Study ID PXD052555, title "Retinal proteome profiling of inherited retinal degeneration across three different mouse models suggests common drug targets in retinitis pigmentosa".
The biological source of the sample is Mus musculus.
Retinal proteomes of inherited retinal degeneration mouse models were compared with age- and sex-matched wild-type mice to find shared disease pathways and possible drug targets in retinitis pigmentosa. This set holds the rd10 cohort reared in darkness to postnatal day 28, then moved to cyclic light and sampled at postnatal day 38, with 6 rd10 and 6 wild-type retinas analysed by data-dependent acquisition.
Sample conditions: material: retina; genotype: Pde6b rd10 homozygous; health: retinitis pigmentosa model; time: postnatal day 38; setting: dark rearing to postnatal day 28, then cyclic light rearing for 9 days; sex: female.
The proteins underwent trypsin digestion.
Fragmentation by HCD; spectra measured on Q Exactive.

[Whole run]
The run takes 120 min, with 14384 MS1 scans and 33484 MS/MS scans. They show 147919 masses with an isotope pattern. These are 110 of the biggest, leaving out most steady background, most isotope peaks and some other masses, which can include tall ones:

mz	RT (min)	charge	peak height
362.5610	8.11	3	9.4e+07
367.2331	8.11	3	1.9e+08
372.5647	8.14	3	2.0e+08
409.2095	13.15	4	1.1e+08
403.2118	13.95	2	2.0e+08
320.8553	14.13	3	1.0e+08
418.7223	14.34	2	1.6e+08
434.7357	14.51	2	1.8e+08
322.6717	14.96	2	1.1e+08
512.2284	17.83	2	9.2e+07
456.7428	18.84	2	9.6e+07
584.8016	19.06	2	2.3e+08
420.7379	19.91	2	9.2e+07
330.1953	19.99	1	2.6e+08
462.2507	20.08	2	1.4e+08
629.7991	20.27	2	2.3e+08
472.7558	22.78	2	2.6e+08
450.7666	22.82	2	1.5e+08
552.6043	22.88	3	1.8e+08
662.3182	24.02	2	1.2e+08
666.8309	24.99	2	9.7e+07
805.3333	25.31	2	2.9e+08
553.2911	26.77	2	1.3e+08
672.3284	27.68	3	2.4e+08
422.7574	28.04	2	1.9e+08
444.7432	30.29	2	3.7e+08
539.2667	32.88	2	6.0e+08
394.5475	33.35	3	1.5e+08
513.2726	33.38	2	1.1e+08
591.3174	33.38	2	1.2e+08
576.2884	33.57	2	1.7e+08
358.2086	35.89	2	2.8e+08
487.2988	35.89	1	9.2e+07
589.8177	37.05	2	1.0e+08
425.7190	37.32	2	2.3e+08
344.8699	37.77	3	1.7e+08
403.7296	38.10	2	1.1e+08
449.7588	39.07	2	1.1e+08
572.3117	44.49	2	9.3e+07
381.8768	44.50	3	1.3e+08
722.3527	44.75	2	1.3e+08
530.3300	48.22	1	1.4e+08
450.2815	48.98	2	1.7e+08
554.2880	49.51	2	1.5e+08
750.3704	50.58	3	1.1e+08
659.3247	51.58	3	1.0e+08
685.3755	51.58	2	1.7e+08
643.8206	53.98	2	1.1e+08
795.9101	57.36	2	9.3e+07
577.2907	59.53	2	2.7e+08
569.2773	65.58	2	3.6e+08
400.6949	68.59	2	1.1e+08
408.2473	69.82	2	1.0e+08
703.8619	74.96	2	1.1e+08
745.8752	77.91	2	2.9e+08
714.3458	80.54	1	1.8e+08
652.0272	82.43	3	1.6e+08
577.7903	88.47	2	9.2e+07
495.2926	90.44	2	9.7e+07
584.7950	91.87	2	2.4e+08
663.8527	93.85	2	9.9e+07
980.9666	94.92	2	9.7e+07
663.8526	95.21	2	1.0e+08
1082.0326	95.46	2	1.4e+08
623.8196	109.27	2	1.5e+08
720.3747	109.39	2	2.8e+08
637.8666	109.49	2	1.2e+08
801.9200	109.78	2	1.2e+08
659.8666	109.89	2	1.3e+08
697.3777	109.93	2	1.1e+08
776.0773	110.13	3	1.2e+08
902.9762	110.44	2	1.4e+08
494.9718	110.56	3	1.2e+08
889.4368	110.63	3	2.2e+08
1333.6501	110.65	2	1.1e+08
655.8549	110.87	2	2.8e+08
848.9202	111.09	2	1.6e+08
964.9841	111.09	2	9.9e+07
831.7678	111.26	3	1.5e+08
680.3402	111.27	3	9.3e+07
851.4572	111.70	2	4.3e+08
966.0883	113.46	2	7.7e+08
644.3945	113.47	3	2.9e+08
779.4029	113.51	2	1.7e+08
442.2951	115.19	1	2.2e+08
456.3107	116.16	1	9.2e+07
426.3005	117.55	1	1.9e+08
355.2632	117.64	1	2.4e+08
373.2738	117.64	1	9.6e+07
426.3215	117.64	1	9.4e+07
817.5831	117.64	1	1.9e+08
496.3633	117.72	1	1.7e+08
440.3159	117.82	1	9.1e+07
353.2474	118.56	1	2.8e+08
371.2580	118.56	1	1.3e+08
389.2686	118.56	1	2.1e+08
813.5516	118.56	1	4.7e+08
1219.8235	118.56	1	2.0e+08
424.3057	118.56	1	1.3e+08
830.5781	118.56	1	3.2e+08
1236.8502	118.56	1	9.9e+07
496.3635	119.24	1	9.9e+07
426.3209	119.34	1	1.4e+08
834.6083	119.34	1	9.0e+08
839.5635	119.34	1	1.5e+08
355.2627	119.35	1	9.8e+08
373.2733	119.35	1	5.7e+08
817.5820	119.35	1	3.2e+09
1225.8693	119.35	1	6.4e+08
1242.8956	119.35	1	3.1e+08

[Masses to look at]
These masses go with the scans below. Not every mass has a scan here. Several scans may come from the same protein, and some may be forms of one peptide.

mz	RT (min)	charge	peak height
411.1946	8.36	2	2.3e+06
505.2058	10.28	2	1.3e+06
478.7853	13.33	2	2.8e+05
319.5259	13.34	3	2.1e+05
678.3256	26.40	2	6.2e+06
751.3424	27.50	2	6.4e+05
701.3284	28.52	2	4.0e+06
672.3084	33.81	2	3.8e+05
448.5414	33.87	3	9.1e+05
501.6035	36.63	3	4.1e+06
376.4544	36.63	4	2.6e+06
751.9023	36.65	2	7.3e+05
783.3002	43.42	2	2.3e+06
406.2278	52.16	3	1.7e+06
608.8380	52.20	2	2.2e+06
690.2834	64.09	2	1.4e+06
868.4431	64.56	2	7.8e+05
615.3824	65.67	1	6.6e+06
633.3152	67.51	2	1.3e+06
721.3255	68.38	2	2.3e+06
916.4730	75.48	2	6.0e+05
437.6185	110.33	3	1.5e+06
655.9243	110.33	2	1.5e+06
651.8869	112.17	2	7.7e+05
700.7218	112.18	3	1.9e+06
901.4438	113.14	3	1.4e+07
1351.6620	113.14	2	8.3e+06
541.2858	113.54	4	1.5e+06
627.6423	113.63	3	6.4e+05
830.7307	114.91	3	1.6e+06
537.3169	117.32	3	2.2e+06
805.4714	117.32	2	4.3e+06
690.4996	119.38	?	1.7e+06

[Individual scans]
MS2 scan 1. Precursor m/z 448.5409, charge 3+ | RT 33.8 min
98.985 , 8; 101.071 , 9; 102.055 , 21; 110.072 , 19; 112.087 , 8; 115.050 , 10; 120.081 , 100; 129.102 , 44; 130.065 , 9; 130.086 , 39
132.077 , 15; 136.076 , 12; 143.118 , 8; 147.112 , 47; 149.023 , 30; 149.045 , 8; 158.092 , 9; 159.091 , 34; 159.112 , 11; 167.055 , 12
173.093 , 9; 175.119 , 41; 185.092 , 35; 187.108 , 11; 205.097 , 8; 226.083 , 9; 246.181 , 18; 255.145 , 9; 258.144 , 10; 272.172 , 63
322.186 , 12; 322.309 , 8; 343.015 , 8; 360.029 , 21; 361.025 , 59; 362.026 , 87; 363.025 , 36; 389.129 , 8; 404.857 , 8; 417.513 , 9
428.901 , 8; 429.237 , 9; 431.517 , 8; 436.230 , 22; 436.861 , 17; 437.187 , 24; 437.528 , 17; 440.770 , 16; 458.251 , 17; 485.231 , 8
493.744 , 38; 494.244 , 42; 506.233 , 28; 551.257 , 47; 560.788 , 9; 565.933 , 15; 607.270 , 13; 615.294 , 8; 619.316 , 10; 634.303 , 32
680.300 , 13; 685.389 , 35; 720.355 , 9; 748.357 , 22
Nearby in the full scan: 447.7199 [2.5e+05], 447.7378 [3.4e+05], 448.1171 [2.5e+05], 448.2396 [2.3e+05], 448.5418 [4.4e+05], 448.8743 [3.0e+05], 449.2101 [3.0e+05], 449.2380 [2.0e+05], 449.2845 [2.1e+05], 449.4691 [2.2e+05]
Peak annotations: y1 at 175.119; y2 at 272.172; y3 at 458.251; y6^2+ at 436.230; y7^2+ at 493.744; y8^2+ at 551.257; y1-17 at 158.092; y2-17 at 255.145; y7-17^2+ at 485.231; b2-17 at 226.083; immonium Q at 101.071; immonium E at 102.055; immonium R-17 at 112.087; immonium W at 159.091; y7^2+ isotope at 494.244
Best hit: NQDDREQWPR, confident, 99%
Protein: L-dopachrome tautomerase (Dct, P29812)

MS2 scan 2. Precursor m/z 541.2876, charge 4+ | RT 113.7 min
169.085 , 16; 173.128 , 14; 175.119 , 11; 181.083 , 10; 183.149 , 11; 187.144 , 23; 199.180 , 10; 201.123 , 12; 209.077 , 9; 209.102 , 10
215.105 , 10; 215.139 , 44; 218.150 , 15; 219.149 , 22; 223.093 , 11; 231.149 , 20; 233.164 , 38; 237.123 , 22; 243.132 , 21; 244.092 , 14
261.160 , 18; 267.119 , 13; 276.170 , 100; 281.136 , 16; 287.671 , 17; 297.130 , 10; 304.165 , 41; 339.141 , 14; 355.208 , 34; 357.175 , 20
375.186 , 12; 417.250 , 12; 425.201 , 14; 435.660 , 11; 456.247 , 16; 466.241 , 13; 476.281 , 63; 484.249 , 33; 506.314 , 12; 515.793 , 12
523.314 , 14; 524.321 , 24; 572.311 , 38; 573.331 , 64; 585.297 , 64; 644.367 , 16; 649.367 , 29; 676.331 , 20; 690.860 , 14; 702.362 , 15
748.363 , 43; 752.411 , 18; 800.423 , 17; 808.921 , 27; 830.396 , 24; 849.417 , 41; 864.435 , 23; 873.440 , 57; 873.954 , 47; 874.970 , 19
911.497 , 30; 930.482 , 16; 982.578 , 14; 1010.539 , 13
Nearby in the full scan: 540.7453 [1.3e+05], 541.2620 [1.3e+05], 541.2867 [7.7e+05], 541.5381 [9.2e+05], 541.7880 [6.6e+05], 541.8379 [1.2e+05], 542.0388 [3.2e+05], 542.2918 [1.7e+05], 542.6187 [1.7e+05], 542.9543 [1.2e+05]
Peak annotations: y2 at 218.150; y3 at 355.208; y4 at 484.249; y5 at 585.297; y6 at 748.363; y7 at 849.417; y7^2+ at 425.201; y12^2+ at 702.362; y14^2+ at 808.921; y15^2+ at 873.440; b2 at 304.165; b3 at 417.250; b9^2+ at 572.311; y2-17 at 201.123; y4-18 at 466.241; y15-18^2+ at 864.435; a2 at 276.170; internal HA at 209.102; internal LE-28 at 215.139; internal FL-28 at 233.164; internal LE at 243.132; internal EN at 244.092; internal FL at 261.160; internal LEN at 357.175; internal LENV at 456.247
Best hit: (cam)-VFLENVIRDAVTYTEHAK, leaning, 70%
Protein: Histone H4 (H4c1, P62806), if the peptide is right

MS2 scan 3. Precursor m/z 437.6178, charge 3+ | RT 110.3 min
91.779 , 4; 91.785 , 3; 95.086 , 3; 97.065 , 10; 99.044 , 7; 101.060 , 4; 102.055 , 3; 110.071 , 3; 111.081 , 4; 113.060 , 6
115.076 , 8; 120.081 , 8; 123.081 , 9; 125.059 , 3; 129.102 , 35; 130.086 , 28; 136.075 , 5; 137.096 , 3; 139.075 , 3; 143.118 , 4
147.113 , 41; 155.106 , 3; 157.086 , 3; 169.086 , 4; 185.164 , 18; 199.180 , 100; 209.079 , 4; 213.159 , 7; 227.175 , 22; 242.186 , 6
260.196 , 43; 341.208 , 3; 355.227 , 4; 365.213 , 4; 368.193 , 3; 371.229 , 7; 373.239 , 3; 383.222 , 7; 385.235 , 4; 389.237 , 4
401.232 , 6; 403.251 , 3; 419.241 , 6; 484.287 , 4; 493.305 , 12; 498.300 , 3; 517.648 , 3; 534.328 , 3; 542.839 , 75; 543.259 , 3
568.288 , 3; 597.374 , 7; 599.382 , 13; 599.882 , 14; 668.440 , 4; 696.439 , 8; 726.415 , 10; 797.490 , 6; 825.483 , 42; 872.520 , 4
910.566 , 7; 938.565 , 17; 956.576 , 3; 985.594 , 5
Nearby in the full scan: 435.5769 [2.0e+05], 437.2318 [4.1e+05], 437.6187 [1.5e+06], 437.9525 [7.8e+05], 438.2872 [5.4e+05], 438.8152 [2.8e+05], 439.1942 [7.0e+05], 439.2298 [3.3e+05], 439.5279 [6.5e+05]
Peak annotations: y1 at 147.113; y2 at 260.196; y3 at 389.237; y7 at 872.520; y8 at 985.594; y8^2+ at 493.305; y9^2+ at 542.839; y10^2+ at 599.382; b2 at 227.175; y1-18 at 129.102; y1-17 at 130.086; y2-18 at 242.186; y3-18 at 371.229; y9-17^2+ at 534.328; a2 at 199.180; internal IV-28 at 185.164; internal IV at 213.159; internal VLDR at 484.287; internal LDRL at 498.300; immonium E at 102.055; y10^2+ isotope at 599.882
Best hit: LIVLDRLVELK, confident, 99%
Protein: Coatomer subunit beta (Copb1, Q9JIF7)

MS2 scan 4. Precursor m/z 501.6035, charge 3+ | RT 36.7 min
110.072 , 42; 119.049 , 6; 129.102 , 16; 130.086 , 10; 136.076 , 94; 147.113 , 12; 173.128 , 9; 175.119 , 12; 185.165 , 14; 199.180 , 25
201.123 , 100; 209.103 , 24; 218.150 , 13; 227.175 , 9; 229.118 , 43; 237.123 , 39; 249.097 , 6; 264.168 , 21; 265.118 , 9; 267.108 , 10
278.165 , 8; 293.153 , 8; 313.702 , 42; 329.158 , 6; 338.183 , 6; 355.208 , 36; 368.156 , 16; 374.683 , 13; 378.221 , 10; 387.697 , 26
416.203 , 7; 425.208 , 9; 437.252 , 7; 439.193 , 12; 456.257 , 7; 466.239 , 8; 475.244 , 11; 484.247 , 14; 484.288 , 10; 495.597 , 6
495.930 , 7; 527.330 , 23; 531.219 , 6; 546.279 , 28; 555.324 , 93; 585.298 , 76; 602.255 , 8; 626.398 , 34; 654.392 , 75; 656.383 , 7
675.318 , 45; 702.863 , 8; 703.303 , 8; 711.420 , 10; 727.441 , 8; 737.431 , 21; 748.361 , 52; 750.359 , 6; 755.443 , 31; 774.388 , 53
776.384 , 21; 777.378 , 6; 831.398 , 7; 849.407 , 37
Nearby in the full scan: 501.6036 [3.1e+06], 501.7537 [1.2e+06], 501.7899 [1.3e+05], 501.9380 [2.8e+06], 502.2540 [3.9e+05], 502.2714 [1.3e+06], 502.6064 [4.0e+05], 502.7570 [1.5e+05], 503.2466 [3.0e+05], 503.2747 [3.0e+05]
Peak annotations: y1 at 147.113; y2 at 218.150; y3 at 355.208; y4 at 484.247; y5 at 585.298; y5^2+ at 293.153; y6 at 748.361; y6^2+ at 374.683; y7 at 849.407; y7^2+ at 425.208; b4 at 484.288; b5 at 555.324; b5^2+ at 278.165; b6 at 654.392; b7 at 755.443; b7^2+ at 378.221; y1-18 at 129.102; y1-17 at 130.086; y2-17 at 201.123; y3-17 at 338.183; y4-18 at 466.239; y7-18 at 831.398; y7-18^2+ at 416.203; b7-18 at 737.431; a2 at 185.165; a5 at 527.330; a6 at 626.398; a7 at 727.441; parent-18^3+ at 495.597; parent-17^3+ at 495.930; internal HA at 209.103; internal TY-28 at 237.123; internal EH-18 at 249.097; internal TY at 265.118; internal EH at 267.108; internal TEH at 368.156; internal TEHA at 439.193; internal IRDA at 456.257; internal YTEH at 531.219; immonium H at 110.072; immonium Y at 136.076
Best hit: VIRDAVTYTEHAK, confident, 99%
Protein: Histone H4 (H4c1, P62806)

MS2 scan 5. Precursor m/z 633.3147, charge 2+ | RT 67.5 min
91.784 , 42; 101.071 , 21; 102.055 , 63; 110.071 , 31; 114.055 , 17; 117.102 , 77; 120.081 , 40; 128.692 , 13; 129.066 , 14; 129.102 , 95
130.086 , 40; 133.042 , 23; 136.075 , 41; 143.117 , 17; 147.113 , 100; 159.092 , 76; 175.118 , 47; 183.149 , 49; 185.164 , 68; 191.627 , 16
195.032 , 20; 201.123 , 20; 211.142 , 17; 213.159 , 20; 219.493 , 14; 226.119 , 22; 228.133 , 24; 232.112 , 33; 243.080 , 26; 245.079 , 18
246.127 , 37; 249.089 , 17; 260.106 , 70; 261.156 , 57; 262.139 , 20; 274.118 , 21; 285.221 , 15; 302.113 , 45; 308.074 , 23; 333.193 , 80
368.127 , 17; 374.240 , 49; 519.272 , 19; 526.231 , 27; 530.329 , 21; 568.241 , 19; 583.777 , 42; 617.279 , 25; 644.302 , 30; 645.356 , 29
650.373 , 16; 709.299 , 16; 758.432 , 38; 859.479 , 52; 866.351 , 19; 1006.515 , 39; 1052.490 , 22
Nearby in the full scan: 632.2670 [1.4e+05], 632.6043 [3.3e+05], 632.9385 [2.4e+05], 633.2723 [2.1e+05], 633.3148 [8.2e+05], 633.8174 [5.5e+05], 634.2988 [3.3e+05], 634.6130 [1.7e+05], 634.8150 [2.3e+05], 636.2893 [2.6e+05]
Peak annotations: y1 at 147.113; y2 at 261.156; y3 at 374.240; y5 at 530.329; y6 at 645.356; y7 at 758.432; y8 at 859.479; y9 at 1006.515; y10^2+ at 583.777; b2 at 260.106; y1-18 at 129.102; y1-17 at 130.086; a2 at 232.112; immonium C(cam) at 133.042
Best hit: VC(cam)M(ox)TLDGVLNK, confident, 99%
Protein: L-dopachrome tautomerase (Dct, P29812)

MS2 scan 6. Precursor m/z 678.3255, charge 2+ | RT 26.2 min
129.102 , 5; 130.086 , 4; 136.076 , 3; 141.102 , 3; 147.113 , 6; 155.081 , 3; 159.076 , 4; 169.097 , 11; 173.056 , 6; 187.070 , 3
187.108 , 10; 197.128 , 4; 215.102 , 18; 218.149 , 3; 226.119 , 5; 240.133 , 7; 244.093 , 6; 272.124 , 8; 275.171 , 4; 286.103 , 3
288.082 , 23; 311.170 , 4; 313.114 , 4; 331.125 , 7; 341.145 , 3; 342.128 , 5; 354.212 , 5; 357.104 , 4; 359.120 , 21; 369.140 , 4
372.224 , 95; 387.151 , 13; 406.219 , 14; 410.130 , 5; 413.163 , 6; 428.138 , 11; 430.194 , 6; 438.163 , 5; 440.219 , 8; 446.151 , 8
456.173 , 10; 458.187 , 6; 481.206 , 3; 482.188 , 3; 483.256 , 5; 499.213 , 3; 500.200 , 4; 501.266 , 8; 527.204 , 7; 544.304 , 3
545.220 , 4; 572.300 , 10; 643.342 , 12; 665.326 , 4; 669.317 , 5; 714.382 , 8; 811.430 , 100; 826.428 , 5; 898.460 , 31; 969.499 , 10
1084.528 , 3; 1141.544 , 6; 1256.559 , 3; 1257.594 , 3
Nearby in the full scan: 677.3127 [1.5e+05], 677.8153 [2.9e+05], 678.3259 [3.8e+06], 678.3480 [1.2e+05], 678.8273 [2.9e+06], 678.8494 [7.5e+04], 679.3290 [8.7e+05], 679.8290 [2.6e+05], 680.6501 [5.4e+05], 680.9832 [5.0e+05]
Peak annotations: y1 at 147.113; y2 at 218.149; y3 at 275.171; y4 at 372.224; y5 at 501.266; y6 at 572.300; y7 at 643.342; y8 at 714.382; y9 at 811.430; y9^2+ at 406.219; y10 at 898.460; y11 at 969.499; y12 at 1084.528; y13 at 1141.544; b2 at 215.102; b3 at 272.124; b4 at 387.151; b5 at 458.187; b6 at 545.220; y1-18 at 129.102; y1-17 at 130.086; y4-18 at 354.212; y5-18 at 483.256; b4-18 at 369.140; b6-18 at 527.204; a2 at 187.108; a5 at 430.194; parent-18^2+ at 669.317; internal PA-28 at 141.102; internal PG at 155.081; internal AS at 159.076; internal PA at 169.097; internal N(deam)G at 173.056; internal DA at 187.070; internal PGA at 226.119; internal PAA at 240.133; internal GDA at 244.093; internal N(deam)GD at 288.082; internal PAAA at 311.170; internal GDAS at 331.125; internal N(deam)GDA at 359.120
Best hit: VN(deam)GDASPAAAEPGAK, confident, 98%
Protein: Myristoylated alanine-rich C-kinase substrate (Marcks, P26645)

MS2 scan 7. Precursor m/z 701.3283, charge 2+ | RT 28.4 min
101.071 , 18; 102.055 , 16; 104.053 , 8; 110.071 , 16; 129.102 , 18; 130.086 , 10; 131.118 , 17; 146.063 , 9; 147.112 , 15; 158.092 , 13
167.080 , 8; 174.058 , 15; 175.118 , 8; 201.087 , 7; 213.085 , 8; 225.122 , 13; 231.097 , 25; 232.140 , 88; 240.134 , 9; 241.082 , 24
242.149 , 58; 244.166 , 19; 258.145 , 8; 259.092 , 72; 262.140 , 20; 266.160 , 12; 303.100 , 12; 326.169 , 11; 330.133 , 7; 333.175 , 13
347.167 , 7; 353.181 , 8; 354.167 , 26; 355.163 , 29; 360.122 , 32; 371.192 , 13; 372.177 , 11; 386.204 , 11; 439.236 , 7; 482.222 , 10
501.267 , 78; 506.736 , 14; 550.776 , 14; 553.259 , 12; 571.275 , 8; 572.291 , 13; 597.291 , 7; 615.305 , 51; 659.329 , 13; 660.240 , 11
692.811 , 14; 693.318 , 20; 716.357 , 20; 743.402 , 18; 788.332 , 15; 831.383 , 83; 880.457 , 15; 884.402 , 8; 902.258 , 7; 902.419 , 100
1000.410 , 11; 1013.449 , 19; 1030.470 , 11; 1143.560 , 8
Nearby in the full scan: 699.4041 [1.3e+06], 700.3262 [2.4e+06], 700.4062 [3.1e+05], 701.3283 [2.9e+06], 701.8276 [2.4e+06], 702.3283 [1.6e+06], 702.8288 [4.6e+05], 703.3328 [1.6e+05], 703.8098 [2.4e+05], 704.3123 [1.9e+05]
Peak annotations: y1 at 147.112; y2 at 262.140; y3 at 333.175; y5 at 501.267; y7 at 659.329; y8 at 716.357; y9 at 831.383; y10 at 902.419; y11 at 1030.470; y12 at 1143.560; y12^2+ at 572.291; b2 at 259.092; b3 at 372.177; b5 at 571.275; y1-18 at 129.102; y1-17 at 130.086; y4-18 at 386.204; y10-18 at 884.402; y11-17 at 1013.449; y11-18^2+ at 506.736; b2-18 at 241.082; b3-18 at 354.167; b4-18 at 482.222; b5-18 at 553.259; a1 at 102.055; a2 at 231.097; parent-17^2+ at 692.811; internal APA at 240.134; internal LQ at 242.149; internal ELQ-18 at 353.181; internal PAAD at 355.163; internal ELQ at 371.192; immonium Q at 101.071; parent-17^2+ isotope at 693.318
Best hit: EELQAN(deam)GSAPAADK, confident, 99%
Protein: Myristoylated alanine-rich C-kinase substrate (Marcks, P26645)

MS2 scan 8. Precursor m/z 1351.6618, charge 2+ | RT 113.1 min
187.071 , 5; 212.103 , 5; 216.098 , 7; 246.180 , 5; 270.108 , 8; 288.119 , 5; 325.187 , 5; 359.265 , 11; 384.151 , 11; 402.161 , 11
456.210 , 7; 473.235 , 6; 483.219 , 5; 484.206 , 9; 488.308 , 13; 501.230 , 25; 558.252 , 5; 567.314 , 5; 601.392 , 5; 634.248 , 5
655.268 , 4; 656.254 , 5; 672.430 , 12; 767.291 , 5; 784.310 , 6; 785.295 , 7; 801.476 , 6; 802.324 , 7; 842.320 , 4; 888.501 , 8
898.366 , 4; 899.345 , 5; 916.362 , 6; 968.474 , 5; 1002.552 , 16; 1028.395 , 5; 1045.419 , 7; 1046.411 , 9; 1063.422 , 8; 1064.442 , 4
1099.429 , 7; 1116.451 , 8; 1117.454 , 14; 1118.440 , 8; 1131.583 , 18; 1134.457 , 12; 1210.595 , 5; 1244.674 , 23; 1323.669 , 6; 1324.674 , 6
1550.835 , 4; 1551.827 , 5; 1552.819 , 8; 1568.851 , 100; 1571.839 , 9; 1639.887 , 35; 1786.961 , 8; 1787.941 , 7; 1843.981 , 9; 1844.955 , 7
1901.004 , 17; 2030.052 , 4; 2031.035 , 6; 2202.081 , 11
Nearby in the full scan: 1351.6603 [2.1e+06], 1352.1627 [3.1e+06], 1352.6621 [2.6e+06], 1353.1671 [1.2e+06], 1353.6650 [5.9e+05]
Peak annotations: y2 at 246.180; y3 at 359.265; y4 at 488.308; y5 at 601.392; y6 at 672.430; y7 at 801.476; y8 at 888.501; y9 at 1002.552; y10 at 1131.583; y11 at 1244.674; y14 at 1568.851; y15 at 1639.887; y16 at 1786.961; y17 at 1843.981; y18 at 1901.004; y19 at 2030.052; y21 at 2202.081; b2 at 187.071; b3 at 288.119; b4 at 402.161; b5 at 501.230; b6 at 558.252; b8 at 802.324; b10 at 916.362; b11 at 1063.422; b12 at 1134.457; y14-18 at 1550.835; y14-17 at 1551.827; b3-18 at 270.108; b4-18 at 384.151; b5-18 at 483.219; b5-17 at 484.206; b7-18 at 655.268; b7-17 at 656.254; b8-18 at 784.310; b8-17 at 785.295; b9-17 at 842.320; b10-17 at 899.345; b11-18 at 1045.419; b11-17 at 1046.411; b12-18 at 1116.451; b12-17 at 1117.454; a5 at 473.235; internal PN at 212.103; internal TN at 216.098; internal PNI at 325.187; internal PNILE at 567.314; y14-17 isotope at 1552.819
Best hit: DATNVGDEGGFAPNILENSEALELVK, confident, 99%
Protein: Gamma-enolase (Eno2, P17183)

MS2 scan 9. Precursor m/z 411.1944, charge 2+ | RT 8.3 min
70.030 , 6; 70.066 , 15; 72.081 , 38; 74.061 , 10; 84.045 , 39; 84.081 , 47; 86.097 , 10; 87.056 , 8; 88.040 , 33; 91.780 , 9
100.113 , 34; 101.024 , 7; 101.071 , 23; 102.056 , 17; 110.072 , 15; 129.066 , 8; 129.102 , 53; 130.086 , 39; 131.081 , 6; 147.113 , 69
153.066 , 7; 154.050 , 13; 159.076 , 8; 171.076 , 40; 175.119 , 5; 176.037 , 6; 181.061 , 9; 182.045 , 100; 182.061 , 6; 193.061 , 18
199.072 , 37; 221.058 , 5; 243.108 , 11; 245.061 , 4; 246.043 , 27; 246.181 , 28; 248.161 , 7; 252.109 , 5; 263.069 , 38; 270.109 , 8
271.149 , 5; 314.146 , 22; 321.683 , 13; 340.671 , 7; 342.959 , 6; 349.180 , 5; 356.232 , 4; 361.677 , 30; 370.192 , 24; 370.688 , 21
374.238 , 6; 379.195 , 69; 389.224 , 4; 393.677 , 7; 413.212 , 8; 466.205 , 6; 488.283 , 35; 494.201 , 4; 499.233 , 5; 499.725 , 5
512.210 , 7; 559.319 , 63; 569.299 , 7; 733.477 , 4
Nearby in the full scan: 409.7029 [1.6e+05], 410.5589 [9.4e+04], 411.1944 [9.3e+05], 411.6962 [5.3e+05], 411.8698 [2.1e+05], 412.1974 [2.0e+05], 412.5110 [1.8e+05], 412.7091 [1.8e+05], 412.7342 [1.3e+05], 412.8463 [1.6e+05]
Peak annotations: y1 at 147.113; y2 at 246.181; y3 at 374.238; y4 at 488.283; y5 at 559.319; b2 at 263.069; y1-18 at 129.102; y1-17 at 130.086; b2-64 at 199.072; b2-18 at 245.061; b3-64 at 270.109; b5-64 at 512.210; a1 at 88.040; parent-64^2+ at 379.195; internal ANQ at 314.146; internal ANQV at 413.212; immonium V at 72.081; immonium Q-17 at 84.045; immonium K-17 at 84.081; immonium N at 87.056; immonium Q at 101.071
Best hit: DM(ox)ANQVK, confident, 99%
Protein: Parkinson disease protein 7 homolog (Park7, Q99LX0)

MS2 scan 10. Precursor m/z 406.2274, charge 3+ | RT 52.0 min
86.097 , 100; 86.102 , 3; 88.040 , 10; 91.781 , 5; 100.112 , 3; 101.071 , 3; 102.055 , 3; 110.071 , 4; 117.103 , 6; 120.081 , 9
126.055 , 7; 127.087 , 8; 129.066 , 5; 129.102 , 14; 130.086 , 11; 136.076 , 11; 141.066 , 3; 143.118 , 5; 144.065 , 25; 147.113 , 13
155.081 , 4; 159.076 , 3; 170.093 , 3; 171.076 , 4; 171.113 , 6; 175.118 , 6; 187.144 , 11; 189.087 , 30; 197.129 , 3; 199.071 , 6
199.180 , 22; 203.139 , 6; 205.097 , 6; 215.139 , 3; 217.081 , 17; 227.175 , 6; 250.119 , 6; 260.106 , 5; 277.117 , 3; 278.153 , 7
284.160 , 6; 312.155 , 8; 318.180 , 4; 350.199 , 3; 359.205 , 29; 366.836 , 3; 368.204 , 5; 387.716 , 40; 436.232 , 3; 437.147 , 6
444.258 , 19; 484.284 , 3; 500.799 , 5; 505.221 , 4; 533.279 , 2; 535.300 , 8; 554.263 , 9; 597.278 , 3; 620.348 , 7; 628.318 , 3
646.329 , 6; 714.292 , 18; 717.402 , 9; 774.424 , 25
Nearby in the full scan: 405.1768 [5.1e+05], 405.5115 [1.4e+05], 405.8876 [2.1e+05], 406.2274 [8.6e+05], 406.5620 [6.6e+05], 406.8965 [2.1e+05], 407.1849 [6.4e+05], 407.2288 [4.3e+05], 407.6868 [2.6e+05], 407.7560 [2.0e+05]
Peak annotations: y1 at 147.113; y5 at 620.348; y6 at 717.402; y6^2+ at 359.205; y7 at 774.424; y7^2+ at 387.716; y8^2+ at 444.258; y9^2+ at 500.799; b2 at 217.081; y1-18 at 129.102; y1-17 at 130.086; b2-18 at 199.071; b3-18 at 312.155; a1 at 88.040; a2 at 189.087; internal GP-28 at 127.087; internal LG-28 at 143.118; internal GP at 155.081; internal LG at 171.113; internal TL-28 at 187.144; internal TL-18 at 197.129; internal LL-28 at 199.180; internal TL at 215.139; internal LL at 227.175; internal GPGR at 368.204; immonium L/I at 86.097; immonium Y at 136.076
Best hit: DTLLGPGRPYK, confident, 99%
Protein: L-dopachrome tautomerase (Dct, P29812)

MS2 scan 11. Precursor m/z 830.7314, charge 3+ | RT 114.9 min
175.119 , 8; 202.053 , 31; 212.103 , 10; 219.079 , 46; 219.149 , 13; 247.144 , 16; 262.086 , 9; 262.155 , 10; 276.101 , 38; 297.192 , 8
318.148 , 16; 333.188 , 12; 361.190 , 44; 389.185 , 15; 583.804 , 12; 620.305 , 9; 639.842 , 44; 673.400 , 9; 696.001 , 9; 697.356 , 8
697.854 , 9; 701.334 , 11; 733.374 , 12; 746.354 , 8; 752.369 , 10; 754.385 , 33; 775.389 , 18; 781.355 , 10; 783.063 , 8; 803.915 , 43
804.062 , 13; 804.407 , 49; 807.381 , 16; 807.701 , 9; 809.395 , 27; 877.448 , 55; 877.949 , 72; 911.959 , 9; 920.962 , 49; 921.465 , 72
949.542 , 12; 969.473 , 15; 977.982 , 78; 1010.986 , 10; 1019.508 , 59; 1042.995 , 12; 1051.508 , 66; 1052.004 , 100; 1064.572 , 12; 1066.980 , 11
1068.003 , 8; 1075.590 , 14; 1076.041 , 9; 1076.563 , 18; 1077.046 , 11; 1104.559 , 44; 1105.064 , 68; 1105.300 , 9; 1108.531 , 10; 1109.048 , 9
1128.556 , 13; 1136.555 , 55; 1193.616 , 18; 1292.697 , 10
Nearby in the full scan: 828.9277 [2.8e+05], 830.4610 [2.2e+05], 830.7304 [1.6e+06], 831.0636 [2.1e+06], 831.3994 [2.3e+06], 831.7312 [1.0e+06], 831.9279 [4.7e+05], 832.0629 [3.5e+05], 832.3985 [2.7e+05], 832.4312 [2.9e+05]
Peak annotations: y1 at 175.119; y2 at 262.155; y3 at 333.188; y6 at 620.305; y7 at 733.374; y11^2+ at 639.842; y12^2+ at 697.356; y13^2+ at 754.385; y14^2+ at 803.915; y15^2+ at 877.448; y16^2+ at 920.962; y17^2+ at 977.982; y18^2+ at 1051.508; y20^2+ at 1136.555; b2 at 219.079; b3 at 276.101; b4 at 389.185; y16-18^2+ at 911.959; y17-17^2+ at 969.473; y18-64^2+ at 1019.508; y18-17^2+ at 1042.995; y20-64^2+ at 1104.559; b3-64 at 212.103; a4 at 361.190; parent-64^3+ at 809.395; internal M(ox)GI at 318.148; y12^2+ isotope at 697.854; y15^2+ isotope at 877.949; y16^2+ isotope at 921.465; y18^2+ isotope at 1052.004; y20-64^2+ isotope at 1105.064
Best hit: AM(ox)GIM(ox)NSFVNDIFERIASEASR, confident, 99%
Protein: Histone H2B type 1-F/J/L (H2bc7, P10853) (or a close relative)

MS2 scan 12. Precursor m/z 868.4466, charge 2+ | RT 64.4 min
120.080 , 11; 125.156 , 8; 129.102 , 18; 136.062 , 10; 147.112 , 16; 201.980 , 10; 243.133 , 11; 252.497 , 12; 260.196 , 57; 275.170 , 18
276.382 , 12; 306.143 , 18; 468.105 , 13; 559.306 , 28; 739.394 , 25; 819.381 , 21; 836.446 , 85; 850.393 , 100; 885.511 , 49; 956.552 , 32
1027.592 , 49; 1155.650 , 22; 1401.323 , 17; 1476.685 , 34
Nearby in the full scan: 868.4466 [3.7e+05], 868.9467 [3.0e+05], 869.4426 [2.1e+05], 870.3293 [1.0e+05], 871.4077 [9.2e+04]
Peak annotations: y1 at 147.112; y2 at 260.196; y5 at 559.306; y8 at 885.511; y9 at 956.552; y10 at 1027.592; y11 at 1155.650; b3 at 306.143; b14 at 1476.685; y1-18 at 129.102; parent-64^2+ at 836.446; immonium F at 120.080
Best hit: GFTM(ox)QQAAGLRPSDLK, confident, 99%
Protein: Retinaldehyde-binding protein 1 (Rlbp1, Q9Z275)

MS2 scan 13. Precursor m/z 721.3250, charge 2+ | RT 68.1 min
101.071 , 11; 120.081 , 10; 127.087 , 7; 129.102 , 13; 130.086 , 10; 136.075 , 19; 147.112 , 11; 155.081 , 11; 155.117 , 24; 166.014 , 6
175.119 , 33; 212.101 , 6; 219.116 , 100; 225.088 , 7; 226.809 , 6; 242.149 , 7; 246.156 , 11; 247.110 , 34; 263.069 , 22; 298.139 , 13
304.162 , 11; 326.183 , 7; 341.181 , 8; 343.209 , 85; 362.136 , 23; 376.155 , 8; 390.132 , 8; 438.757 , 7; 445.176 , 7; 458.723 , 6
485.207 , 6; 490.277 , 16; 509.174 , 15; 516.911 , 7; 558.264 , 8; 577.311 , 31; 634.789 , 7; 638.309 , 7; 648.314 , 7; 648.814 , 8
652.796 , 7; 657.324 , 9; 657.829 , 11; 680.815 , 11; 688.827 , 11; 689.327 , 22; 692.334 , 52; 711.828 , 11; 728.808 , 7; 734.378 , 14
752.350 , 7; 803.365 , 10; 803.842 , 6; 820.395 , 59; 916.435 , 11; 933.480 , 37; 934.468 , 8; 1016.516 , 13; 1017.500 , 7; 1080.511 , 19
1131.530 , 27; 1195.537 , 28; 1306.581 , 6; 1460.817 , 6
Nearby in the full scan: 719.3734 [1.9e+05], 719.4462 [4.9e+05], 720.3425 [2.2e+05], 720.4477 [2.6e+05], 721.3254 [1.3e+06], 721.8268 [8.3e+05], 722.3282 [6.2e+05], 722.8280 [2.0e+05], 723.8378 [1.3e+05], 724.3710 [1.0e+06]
Peak annotations: y1 at 175.119; y2 at 246.156; y3 at 343.209; y4 at 490.277; y5 at 577.311; y6 at 692.334; y7 at 820.395; y8 at 933.480; y9 at 1080.511; y10 at 1195.537; b2 at 247.110; b3 at 362.136; b4 at 509.174; y3-17 at 326.183; y7-17 at 803.365; y9-64 at 1016.516; b3-64 at 298.139; b4-64 at 445.176; a2 at 219.116; parent-64^2+ at 689.327; internal LQ at 242.149; internal DM(ox) at 263.069; internal DM(ox)L at 376.155; immonium Q at 101.071; immonium F at 120.081
Best hit: M(ox)VDM(ox)LQDSFPAR, confident, 99%
Protein: Retinaldehyde-binding protein 1 (Rlbp1, Q9Z275)

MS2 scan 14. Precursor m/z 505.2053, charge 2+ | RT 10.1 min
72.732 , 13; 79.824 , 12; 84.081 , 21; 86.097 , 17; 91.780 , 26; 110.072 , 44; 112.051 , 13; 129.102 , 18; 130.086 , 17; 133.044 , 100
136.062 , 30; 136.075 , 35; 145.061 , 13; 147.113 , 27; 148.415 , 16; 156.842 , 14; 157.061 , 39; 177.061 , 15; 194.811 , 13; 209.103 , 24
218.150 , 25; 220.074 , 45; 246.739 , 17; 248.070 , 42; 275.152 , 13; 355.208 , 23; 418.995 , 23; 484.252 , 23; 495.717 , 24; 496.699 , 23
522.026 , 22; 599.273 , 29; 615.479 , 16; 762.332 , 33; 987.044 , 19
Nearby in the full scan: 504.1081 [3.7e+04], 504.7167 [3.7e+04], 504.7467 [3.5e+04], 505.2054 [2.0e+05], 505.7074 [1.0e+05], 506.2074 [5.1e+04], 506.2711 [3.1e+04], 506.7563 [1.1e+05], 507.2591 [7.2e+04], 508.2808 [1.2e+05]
Peak annotations: y1 at 147.113; y2 at 218.150; y3 at 355.208; y4 at 484.252; y5 at 599.273; y6 at 762.332; b2 at 248.070; y1-18 at 129.102; y1-17 at 130.086; a1 at 133.044; a2 at 220.074; parent-17^2+ at 496.699; internal HA at 209.103; immonium K-17 at 84.081; immonium H at 110.072; immonium Y at 136.075
Best hit: C(cam)SYDEHAK, confident, 99%
Protein: Albumin (Alb, P07724)

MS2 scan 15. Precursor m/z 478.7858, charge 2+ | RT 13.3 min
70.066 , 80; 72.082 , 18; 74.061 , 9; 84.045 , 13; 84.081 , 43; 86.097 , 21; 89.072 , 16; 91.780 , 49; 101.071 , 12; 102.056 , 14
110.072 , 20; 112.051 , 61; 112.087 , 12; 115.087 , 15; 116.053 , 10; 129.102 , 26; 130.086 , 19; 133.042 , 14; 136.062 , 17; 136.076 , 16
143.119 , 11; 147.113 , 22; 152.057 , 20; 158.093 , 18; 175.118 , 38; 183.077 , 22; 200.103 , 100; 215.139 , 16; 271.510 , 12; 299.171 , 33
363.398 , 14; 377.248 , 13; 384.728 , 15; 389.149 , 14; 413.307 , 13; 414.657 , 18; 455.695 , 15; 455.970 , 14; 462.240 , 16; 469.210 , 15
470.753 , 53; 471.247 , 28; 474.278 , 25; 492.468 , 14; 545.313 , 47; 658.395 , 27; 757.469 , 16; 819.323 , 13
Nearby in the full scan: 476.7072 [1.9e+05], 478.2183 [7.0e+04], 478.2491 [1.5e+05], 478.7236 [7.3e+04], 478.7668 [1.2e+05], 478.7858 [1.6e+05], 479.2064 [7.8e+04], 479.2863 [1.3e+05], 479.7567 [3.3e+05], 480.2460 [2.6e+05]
Peak annotations: y1 at 147.113; y5 at 474.278; y6 at 545.313; y7 at 658.395; y8 at 757.469; b2 at 200.103; b3 at 299.171; y1-18 at 129.102; y1-17 at 130.086; b2-17 at 183.077; immonium V at 72.082; immonium Q-17 at 84.045; immonium K-17 at 84.081; immonium L/I at 86.097; immonium Q at 101.071; immonium R-17 at 112.087
Best hit: AQVLAGGRGK, confident, 99%
Protein: Succinate--CoA ligase [ADP-forming] subunit beta, mitochondrial (Sucla2, Q9Z2I9)

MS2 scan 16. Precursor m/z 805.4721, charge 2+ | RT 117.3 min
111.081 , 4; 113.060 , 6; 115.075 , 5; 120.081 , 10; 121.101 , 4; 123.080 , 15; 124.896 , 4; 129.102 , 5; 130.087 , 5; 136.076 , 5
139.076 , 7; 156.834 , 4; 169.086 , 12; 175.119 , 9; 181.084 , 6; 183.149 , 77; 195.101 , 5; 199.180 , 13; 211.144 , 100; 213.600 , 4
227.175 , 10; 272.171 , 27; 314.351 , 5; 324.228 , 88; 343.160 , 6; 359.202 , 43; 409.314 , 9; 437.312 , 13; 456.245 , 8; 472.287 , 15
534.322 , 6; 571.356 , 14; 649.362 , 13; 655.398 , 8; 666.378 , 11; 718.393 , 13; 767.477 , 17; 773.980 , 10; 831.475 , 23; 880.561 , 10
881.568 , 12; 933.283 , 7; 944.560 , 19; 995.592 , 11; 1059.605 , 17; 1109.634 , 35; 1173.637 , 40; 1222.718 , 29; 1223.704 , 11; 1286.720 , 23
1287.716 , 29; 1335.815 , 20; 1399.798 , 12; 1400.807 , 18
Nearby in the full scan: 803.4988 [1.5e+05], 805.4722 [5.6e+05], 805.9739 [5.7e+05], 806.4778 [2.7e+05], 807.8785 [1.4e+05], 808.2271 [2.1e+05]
Peak annotations: y1 at 175.119; y2 at 272.171; y3 at 359.202; y4 at 472.287; y5 at 571.356; y6 at 718.393; y7 at 831.475; y8 at 944.560; y10 at 1173.637; y11 at 1286.720; y12 at 1399.798; b2 at 211.144; b3 at 324.228; b4 at 437.312; b6 at 666.378; y7-64 at 767.477; y8-64 at 880.561; y9-64 at 995.592; y10-64 at 1109.634; y11-64 at 1222.718; a2 at 183.149; a4 at 409.314; internal LL-28 at 199.180; internal LL at 227.175; internal LND at 343.160; internal LLND at 456.245; y11 isotope at 1287.716; y12 isotope at 1400.807
Best hit: PLLLNDLLM(ox)VLSPR, confident, 99%
Protein: Clathrin heavy chain 1 (Cltc, Q68FD5)

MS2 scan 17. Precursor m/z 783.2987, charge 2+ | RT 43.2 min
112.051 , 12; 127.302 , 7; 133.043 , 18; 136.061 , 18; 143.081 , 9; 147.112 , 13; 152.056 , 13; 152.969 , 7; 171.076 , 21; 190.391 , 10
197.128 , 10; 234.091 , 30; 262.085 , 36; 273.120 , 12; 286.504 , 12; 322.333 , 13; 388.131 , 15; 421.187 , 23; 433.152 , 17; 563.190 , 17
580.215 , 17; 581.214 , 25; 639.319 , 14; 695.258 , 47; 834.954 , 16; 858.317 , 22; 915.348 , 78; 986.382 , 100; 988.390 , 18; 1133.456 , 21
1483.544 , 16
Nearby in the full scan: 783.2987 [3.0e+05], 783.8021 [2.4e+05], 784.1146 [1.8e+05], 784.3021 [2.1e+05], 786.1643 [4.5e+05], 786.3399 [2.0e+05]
Peak annotations: y1 at 147.112; y4 at 421.187; y5 at 581.214; y6 at 695.258; y7 at 858.317; y8 at 915.348; y9 at 986.382; y10 at 1133.456; b2 at 262.085; b4 at 433.152; b5 at 580.215; b5-17 at 563.190; a1 at 133.043; a2 at 234.091; internal TGN at 273.120
Best hit: C(cam)TGNFAGYNC(cam)GGC(cam)K, confident, 99%
Protein: L-dopachrome tautomerase (Dct, P29812)

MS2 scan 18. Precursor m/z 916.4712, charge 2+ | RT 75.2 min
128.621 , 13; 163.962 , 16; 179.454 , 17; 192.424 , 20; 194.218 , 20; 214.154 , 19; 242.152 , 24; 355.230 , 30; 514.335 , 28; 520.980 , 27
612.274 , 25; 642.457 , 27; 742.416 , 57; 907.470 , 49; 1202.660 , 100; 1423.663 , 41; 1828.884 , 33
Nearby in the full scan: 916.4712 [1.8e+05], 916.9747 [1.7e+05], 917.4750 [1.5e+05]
Peak annotations: y6 at 742.416; y10 at 1202.660; b2 at 242.152; b3 at 355.230; b5-18 at 612.274; a2 at 214.154; parent-18^2+ at 907.470
Best hit: QLIC(cam)DPSYIPDRVQK, fairly confident, 90%
Protein: Rab GDP dissociation inhibitor alpha (Gdi1, P50396)

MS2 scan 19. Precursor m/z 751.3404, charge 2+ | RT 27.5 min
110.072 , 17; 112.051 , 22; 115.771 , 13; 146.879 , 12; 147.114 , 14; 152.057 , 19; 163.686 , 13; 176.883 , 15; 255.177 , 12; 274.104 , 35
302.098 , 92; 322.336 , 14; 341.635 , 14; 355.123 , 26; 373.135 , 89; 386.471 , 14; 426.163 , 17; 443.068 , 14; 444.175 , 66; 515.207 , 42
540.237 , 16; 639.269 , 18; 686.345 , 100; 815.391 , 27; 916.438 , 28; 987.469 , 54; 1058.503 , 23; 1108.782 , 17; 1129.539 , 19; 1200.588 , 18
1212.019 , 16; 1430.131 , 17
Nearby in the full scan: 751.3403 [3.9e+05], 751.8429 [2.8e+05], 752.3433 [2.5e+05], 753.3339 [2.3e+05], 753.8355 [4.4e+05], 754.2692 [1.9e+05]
Peak annotations: y1 at 147.114; y8 at 686.345; y9 at 815.391; y10 at 916.438; y11 at 987.469; y12 at 1058.503; y13 at 1129.539; y14 at 1200.588; b2 at 302.098; b3 at 373.135; b4 at 444.175; b5 at 515.207; b3-18 at 355.123; b4-18 at 426.163; a2 at 274.104
Best hit: (cam)-DEAAAATEPGAGAADK, tentative, 60%; else D(cam)EAAAATEPGAGAADK, doubtful, 10%; else DE(cam)AAAATEPGAGAADK, doubtful, 5%
The site of the modification is ambiguous.
Protein: Myristoylated alanine-rich C-kinase substrate (Marcks, P26645), if the peptide is right

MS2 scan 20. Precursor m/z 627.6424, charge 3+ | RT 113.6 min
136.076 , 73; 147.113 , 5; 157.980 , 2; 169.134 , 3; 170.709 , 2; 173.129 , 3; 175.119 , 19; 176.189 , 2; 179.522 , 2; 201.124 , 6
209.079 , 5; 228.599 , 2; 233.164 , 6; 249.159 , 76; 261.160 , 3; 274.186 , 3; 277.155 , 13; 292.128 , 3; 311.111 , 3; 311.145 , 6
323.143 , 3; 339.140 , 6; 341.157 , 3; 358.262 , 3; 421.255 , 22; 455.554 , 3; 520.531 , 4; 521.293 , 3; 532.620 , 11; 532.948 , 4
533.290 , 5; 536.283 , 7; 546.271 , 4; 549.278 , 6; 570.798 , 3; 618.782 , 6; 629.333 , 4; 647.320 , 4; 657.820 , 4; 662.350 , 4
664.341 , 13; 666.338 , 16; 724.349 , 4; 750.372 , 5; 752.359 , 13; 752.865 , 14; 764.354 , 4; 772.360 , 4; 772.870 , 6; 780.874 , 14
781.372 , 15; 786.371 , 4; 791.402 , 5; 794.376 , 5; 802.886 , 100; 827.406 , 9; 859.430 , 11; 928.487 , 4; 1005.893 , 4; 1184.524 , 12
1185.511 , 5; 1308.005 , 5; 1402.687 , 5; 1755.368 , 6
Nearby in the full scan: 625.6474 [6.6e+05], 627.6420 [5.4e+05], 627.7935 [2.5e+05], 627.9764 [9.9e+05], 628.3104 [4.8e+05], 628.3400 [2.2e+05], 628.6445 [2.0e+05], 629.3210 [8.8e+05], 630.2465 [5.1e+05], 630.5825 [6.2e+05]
Peak annotations: none
Best hit: not identified

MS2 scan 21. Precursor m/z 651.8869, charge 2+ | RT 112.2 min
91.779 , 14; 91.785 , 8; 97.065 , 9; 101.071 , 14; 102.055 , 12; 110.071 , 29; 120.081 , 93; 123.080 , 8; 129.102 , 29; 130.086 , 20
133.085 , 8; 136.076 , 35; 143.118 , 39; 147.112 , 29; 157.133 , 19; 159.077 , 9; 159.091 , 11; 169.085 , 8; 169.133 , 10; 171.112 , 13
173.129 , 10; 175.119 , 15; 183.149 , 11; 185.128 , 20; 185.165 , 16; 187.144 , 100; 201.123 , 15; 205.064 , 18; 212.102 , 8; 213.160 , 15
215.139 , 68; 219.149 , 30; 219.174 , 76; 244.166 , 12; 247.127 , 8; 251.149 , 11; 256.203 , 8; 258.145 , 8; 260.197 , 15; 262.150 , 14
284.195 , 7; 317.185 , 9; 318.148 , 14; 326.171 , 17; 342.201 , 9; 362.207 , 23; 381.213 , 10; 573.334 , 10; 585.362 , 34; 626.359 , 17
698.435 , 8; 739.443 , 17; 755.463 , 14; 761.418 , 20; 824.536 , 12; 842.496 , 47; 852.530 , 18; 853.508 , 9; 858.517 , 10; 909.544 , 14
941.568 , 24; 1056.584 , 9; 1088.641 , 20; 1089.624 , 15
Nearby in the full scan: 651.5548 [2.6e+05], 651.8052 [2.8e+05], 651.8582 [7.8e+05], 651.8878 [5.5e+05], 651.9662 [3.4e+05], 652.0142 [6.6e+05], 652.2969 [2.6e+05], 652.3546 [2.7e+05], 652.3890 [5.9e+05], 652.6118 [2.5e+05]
Peak annotations: y1 at 147.112; y2 at 260.197; y5 at 585.362; y6 at 698.435; y7 at 755.463; y8 at 842.496; y9 at 941.568; y10 at 1088.641; b2 at 215.139; b3 at 362.207; y1-18 at 129.102; y1-17 at 130.086; a2 at 187.144; internal SGL at 258.145; internal PLD at 326.171; internal LDI at 342.201; immonium F at 120.081
Best hit: TLFVSGLPLDIK, confident, 99%
Protein: RNA-binding protein with multiple splicing (Rbpms, Q9WVB0)

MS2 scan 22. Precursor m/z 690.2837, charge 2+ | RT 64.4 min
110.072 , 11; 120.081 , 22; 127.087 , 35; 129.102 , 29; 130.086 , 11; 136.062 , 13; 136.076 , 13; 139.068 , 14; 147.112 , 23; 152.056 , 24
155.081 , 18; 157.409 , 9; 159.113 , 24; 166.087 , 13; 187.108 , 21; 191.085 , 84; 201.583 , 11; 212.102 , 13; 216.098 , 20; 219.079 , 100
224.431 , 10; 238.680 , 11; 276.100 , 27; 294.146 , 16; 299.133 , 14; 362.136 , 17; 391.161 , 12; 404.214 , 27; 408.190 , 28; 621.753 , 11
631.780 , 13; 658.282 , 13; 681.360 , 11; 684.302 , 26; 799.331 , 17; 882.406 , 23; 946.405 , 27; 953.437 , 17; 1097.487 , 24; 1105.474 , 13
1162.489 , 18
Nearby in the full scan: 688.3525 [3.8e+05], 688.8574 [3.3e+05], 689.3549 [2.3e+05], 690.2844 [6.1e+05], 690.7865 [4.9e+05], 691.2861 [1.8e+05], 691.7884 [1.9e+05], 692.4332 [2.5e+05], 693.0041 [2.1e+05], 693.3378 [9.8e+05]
Peak annotations: y1 at 147.112; y2 at 294.146; y3 at 408.190; y5 at 684.302; y6 at 799.331; y7 at 946.405; b2 at 219.079; b3 at 276.100; y1-18 at 129.102; y1-17 at 130.086; y3-17 at 391.161; y8-64 at 953.437; y10-64 at 1097.487; b2-64 at 155.081; b3-64 at 212.102; b4-64 at 299.133; a2 at 191.085; parent-64^2+ at 658.282; internal AGS at 216.098; immonium F at 120.081
Best hit: M(ox)AGSAFDFENM(ox)K, confident, 99%
Protein: Rab GDP dissociation inhibitor alpha (Gdi1, P50396)

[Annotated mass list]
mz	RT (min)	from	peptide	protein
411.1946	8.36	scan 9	DM(ox)ANQVK	Park7
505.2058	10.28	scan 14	C(cam)SYDEHAK	Alb
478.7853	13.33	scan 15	AQVLAGGRGK	Sucla2
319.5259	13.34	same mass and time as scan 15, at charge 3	AQVLAGGRGK	Sucla2
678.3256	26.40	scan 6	VN(deam)GDASPAAAEPGAK	Marcks
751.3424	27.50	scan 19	(cam)-DEAAAATEPGAGAADK (uncertain)	Marcks, if the peptide is right
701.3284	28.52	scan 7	EELQAN(deam)GSAPAADK	Marcks
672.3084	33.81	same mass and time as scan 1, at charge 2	NQDDREQWPR	Dct
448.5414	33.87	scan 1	NQDDREQWPR	Dct
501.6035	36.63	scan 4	VIRDAVTYTEHAK	H4c1
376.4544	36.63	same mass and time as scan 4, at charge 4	VIRDAVTYTEHAK	H4c1
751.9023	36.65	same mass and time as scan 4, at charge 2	VIRDAVTYTEHAK	H4c1
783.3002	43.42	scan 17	C(cam)TGNFAGYNC(cam)GGC(cam)K	Dct
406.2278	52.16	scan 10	DTLLGPGRPYK	Dct
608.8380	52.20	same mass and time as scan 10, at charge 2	DTLLGPGRPYK	Dct
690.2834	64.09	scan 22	M(ox)AGSAFDFENM(ox)K	Gdi1
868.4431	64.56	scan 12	GFTM(ox)QQAAGLRPSDLK	Rlbp1
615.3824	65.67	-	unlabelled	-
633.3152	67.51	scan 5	VC(cam)M(ox)TLDGVLNK	Dct
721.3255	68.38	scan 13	M(ox)VDM(ox)LQDSFPAR	Rlbp1
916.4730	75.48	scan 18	QLIC(cam)DPSYIPDRVQK	Gdi1
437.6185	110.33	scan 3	LIVLDRLVELK	Copb1
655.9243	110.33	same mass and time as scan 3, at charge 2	LIVLDRLVELK	Copb1
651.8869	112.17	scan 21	TLFVSGLPLDIK	Rbpms
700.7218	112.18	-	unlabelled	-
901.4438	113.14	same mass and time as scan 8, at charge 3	DATNVGDEGGFAPNILENSEALELVK	Eno2
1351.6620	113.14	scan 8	DATNVGDEGGFAPNILENSEALELVK	Eno2
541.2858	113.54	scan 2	(cam)-VFLENVIRDAVTYTEHAK (uncertain)	H4c1, if the peptide is right
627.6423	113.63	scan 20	unlabelled	-
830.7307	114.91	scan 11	AM(ox)GIM(ox)NSFVNDIFERIASEASR	H2bc7 (or a close relative)
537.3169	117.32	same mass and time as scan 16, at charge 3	PLLLNDLLM(ox)VLSPR	Cltc
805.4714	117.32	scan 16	PLLLNDLLM(ox)VLSPR	Cltc
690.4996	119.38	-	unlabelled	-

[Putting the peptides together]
- Scans 1, 5, 10 and 17: 4 peptides of L-dopachrome tautomerase (Dct, P29812). These scans cover residues 28-38, 79-88, 97-110 and 195-205 of its 517 residues.
- Scans 6 and 7: 2 peptides of Myristoylated alanine-rich C-kinase substrate (Marcks, P26645). These scans cover residues 41-69 of its 309 residues. Scan 19 may belong here too.
- Scans 12 and 13: 2 peptides of Retinaldehyde-binding protein 1 (Rlbp1, Q9Z275). These scans cover residues 206-221 and 223-234 of its 317 residues.
- Scans 18 and 22: 2 peptides of Rab GDP dissociation inhibitor alpha (Gdi1, P50396). These scans cover residues 279-293 and 424-435 of its 447 residues.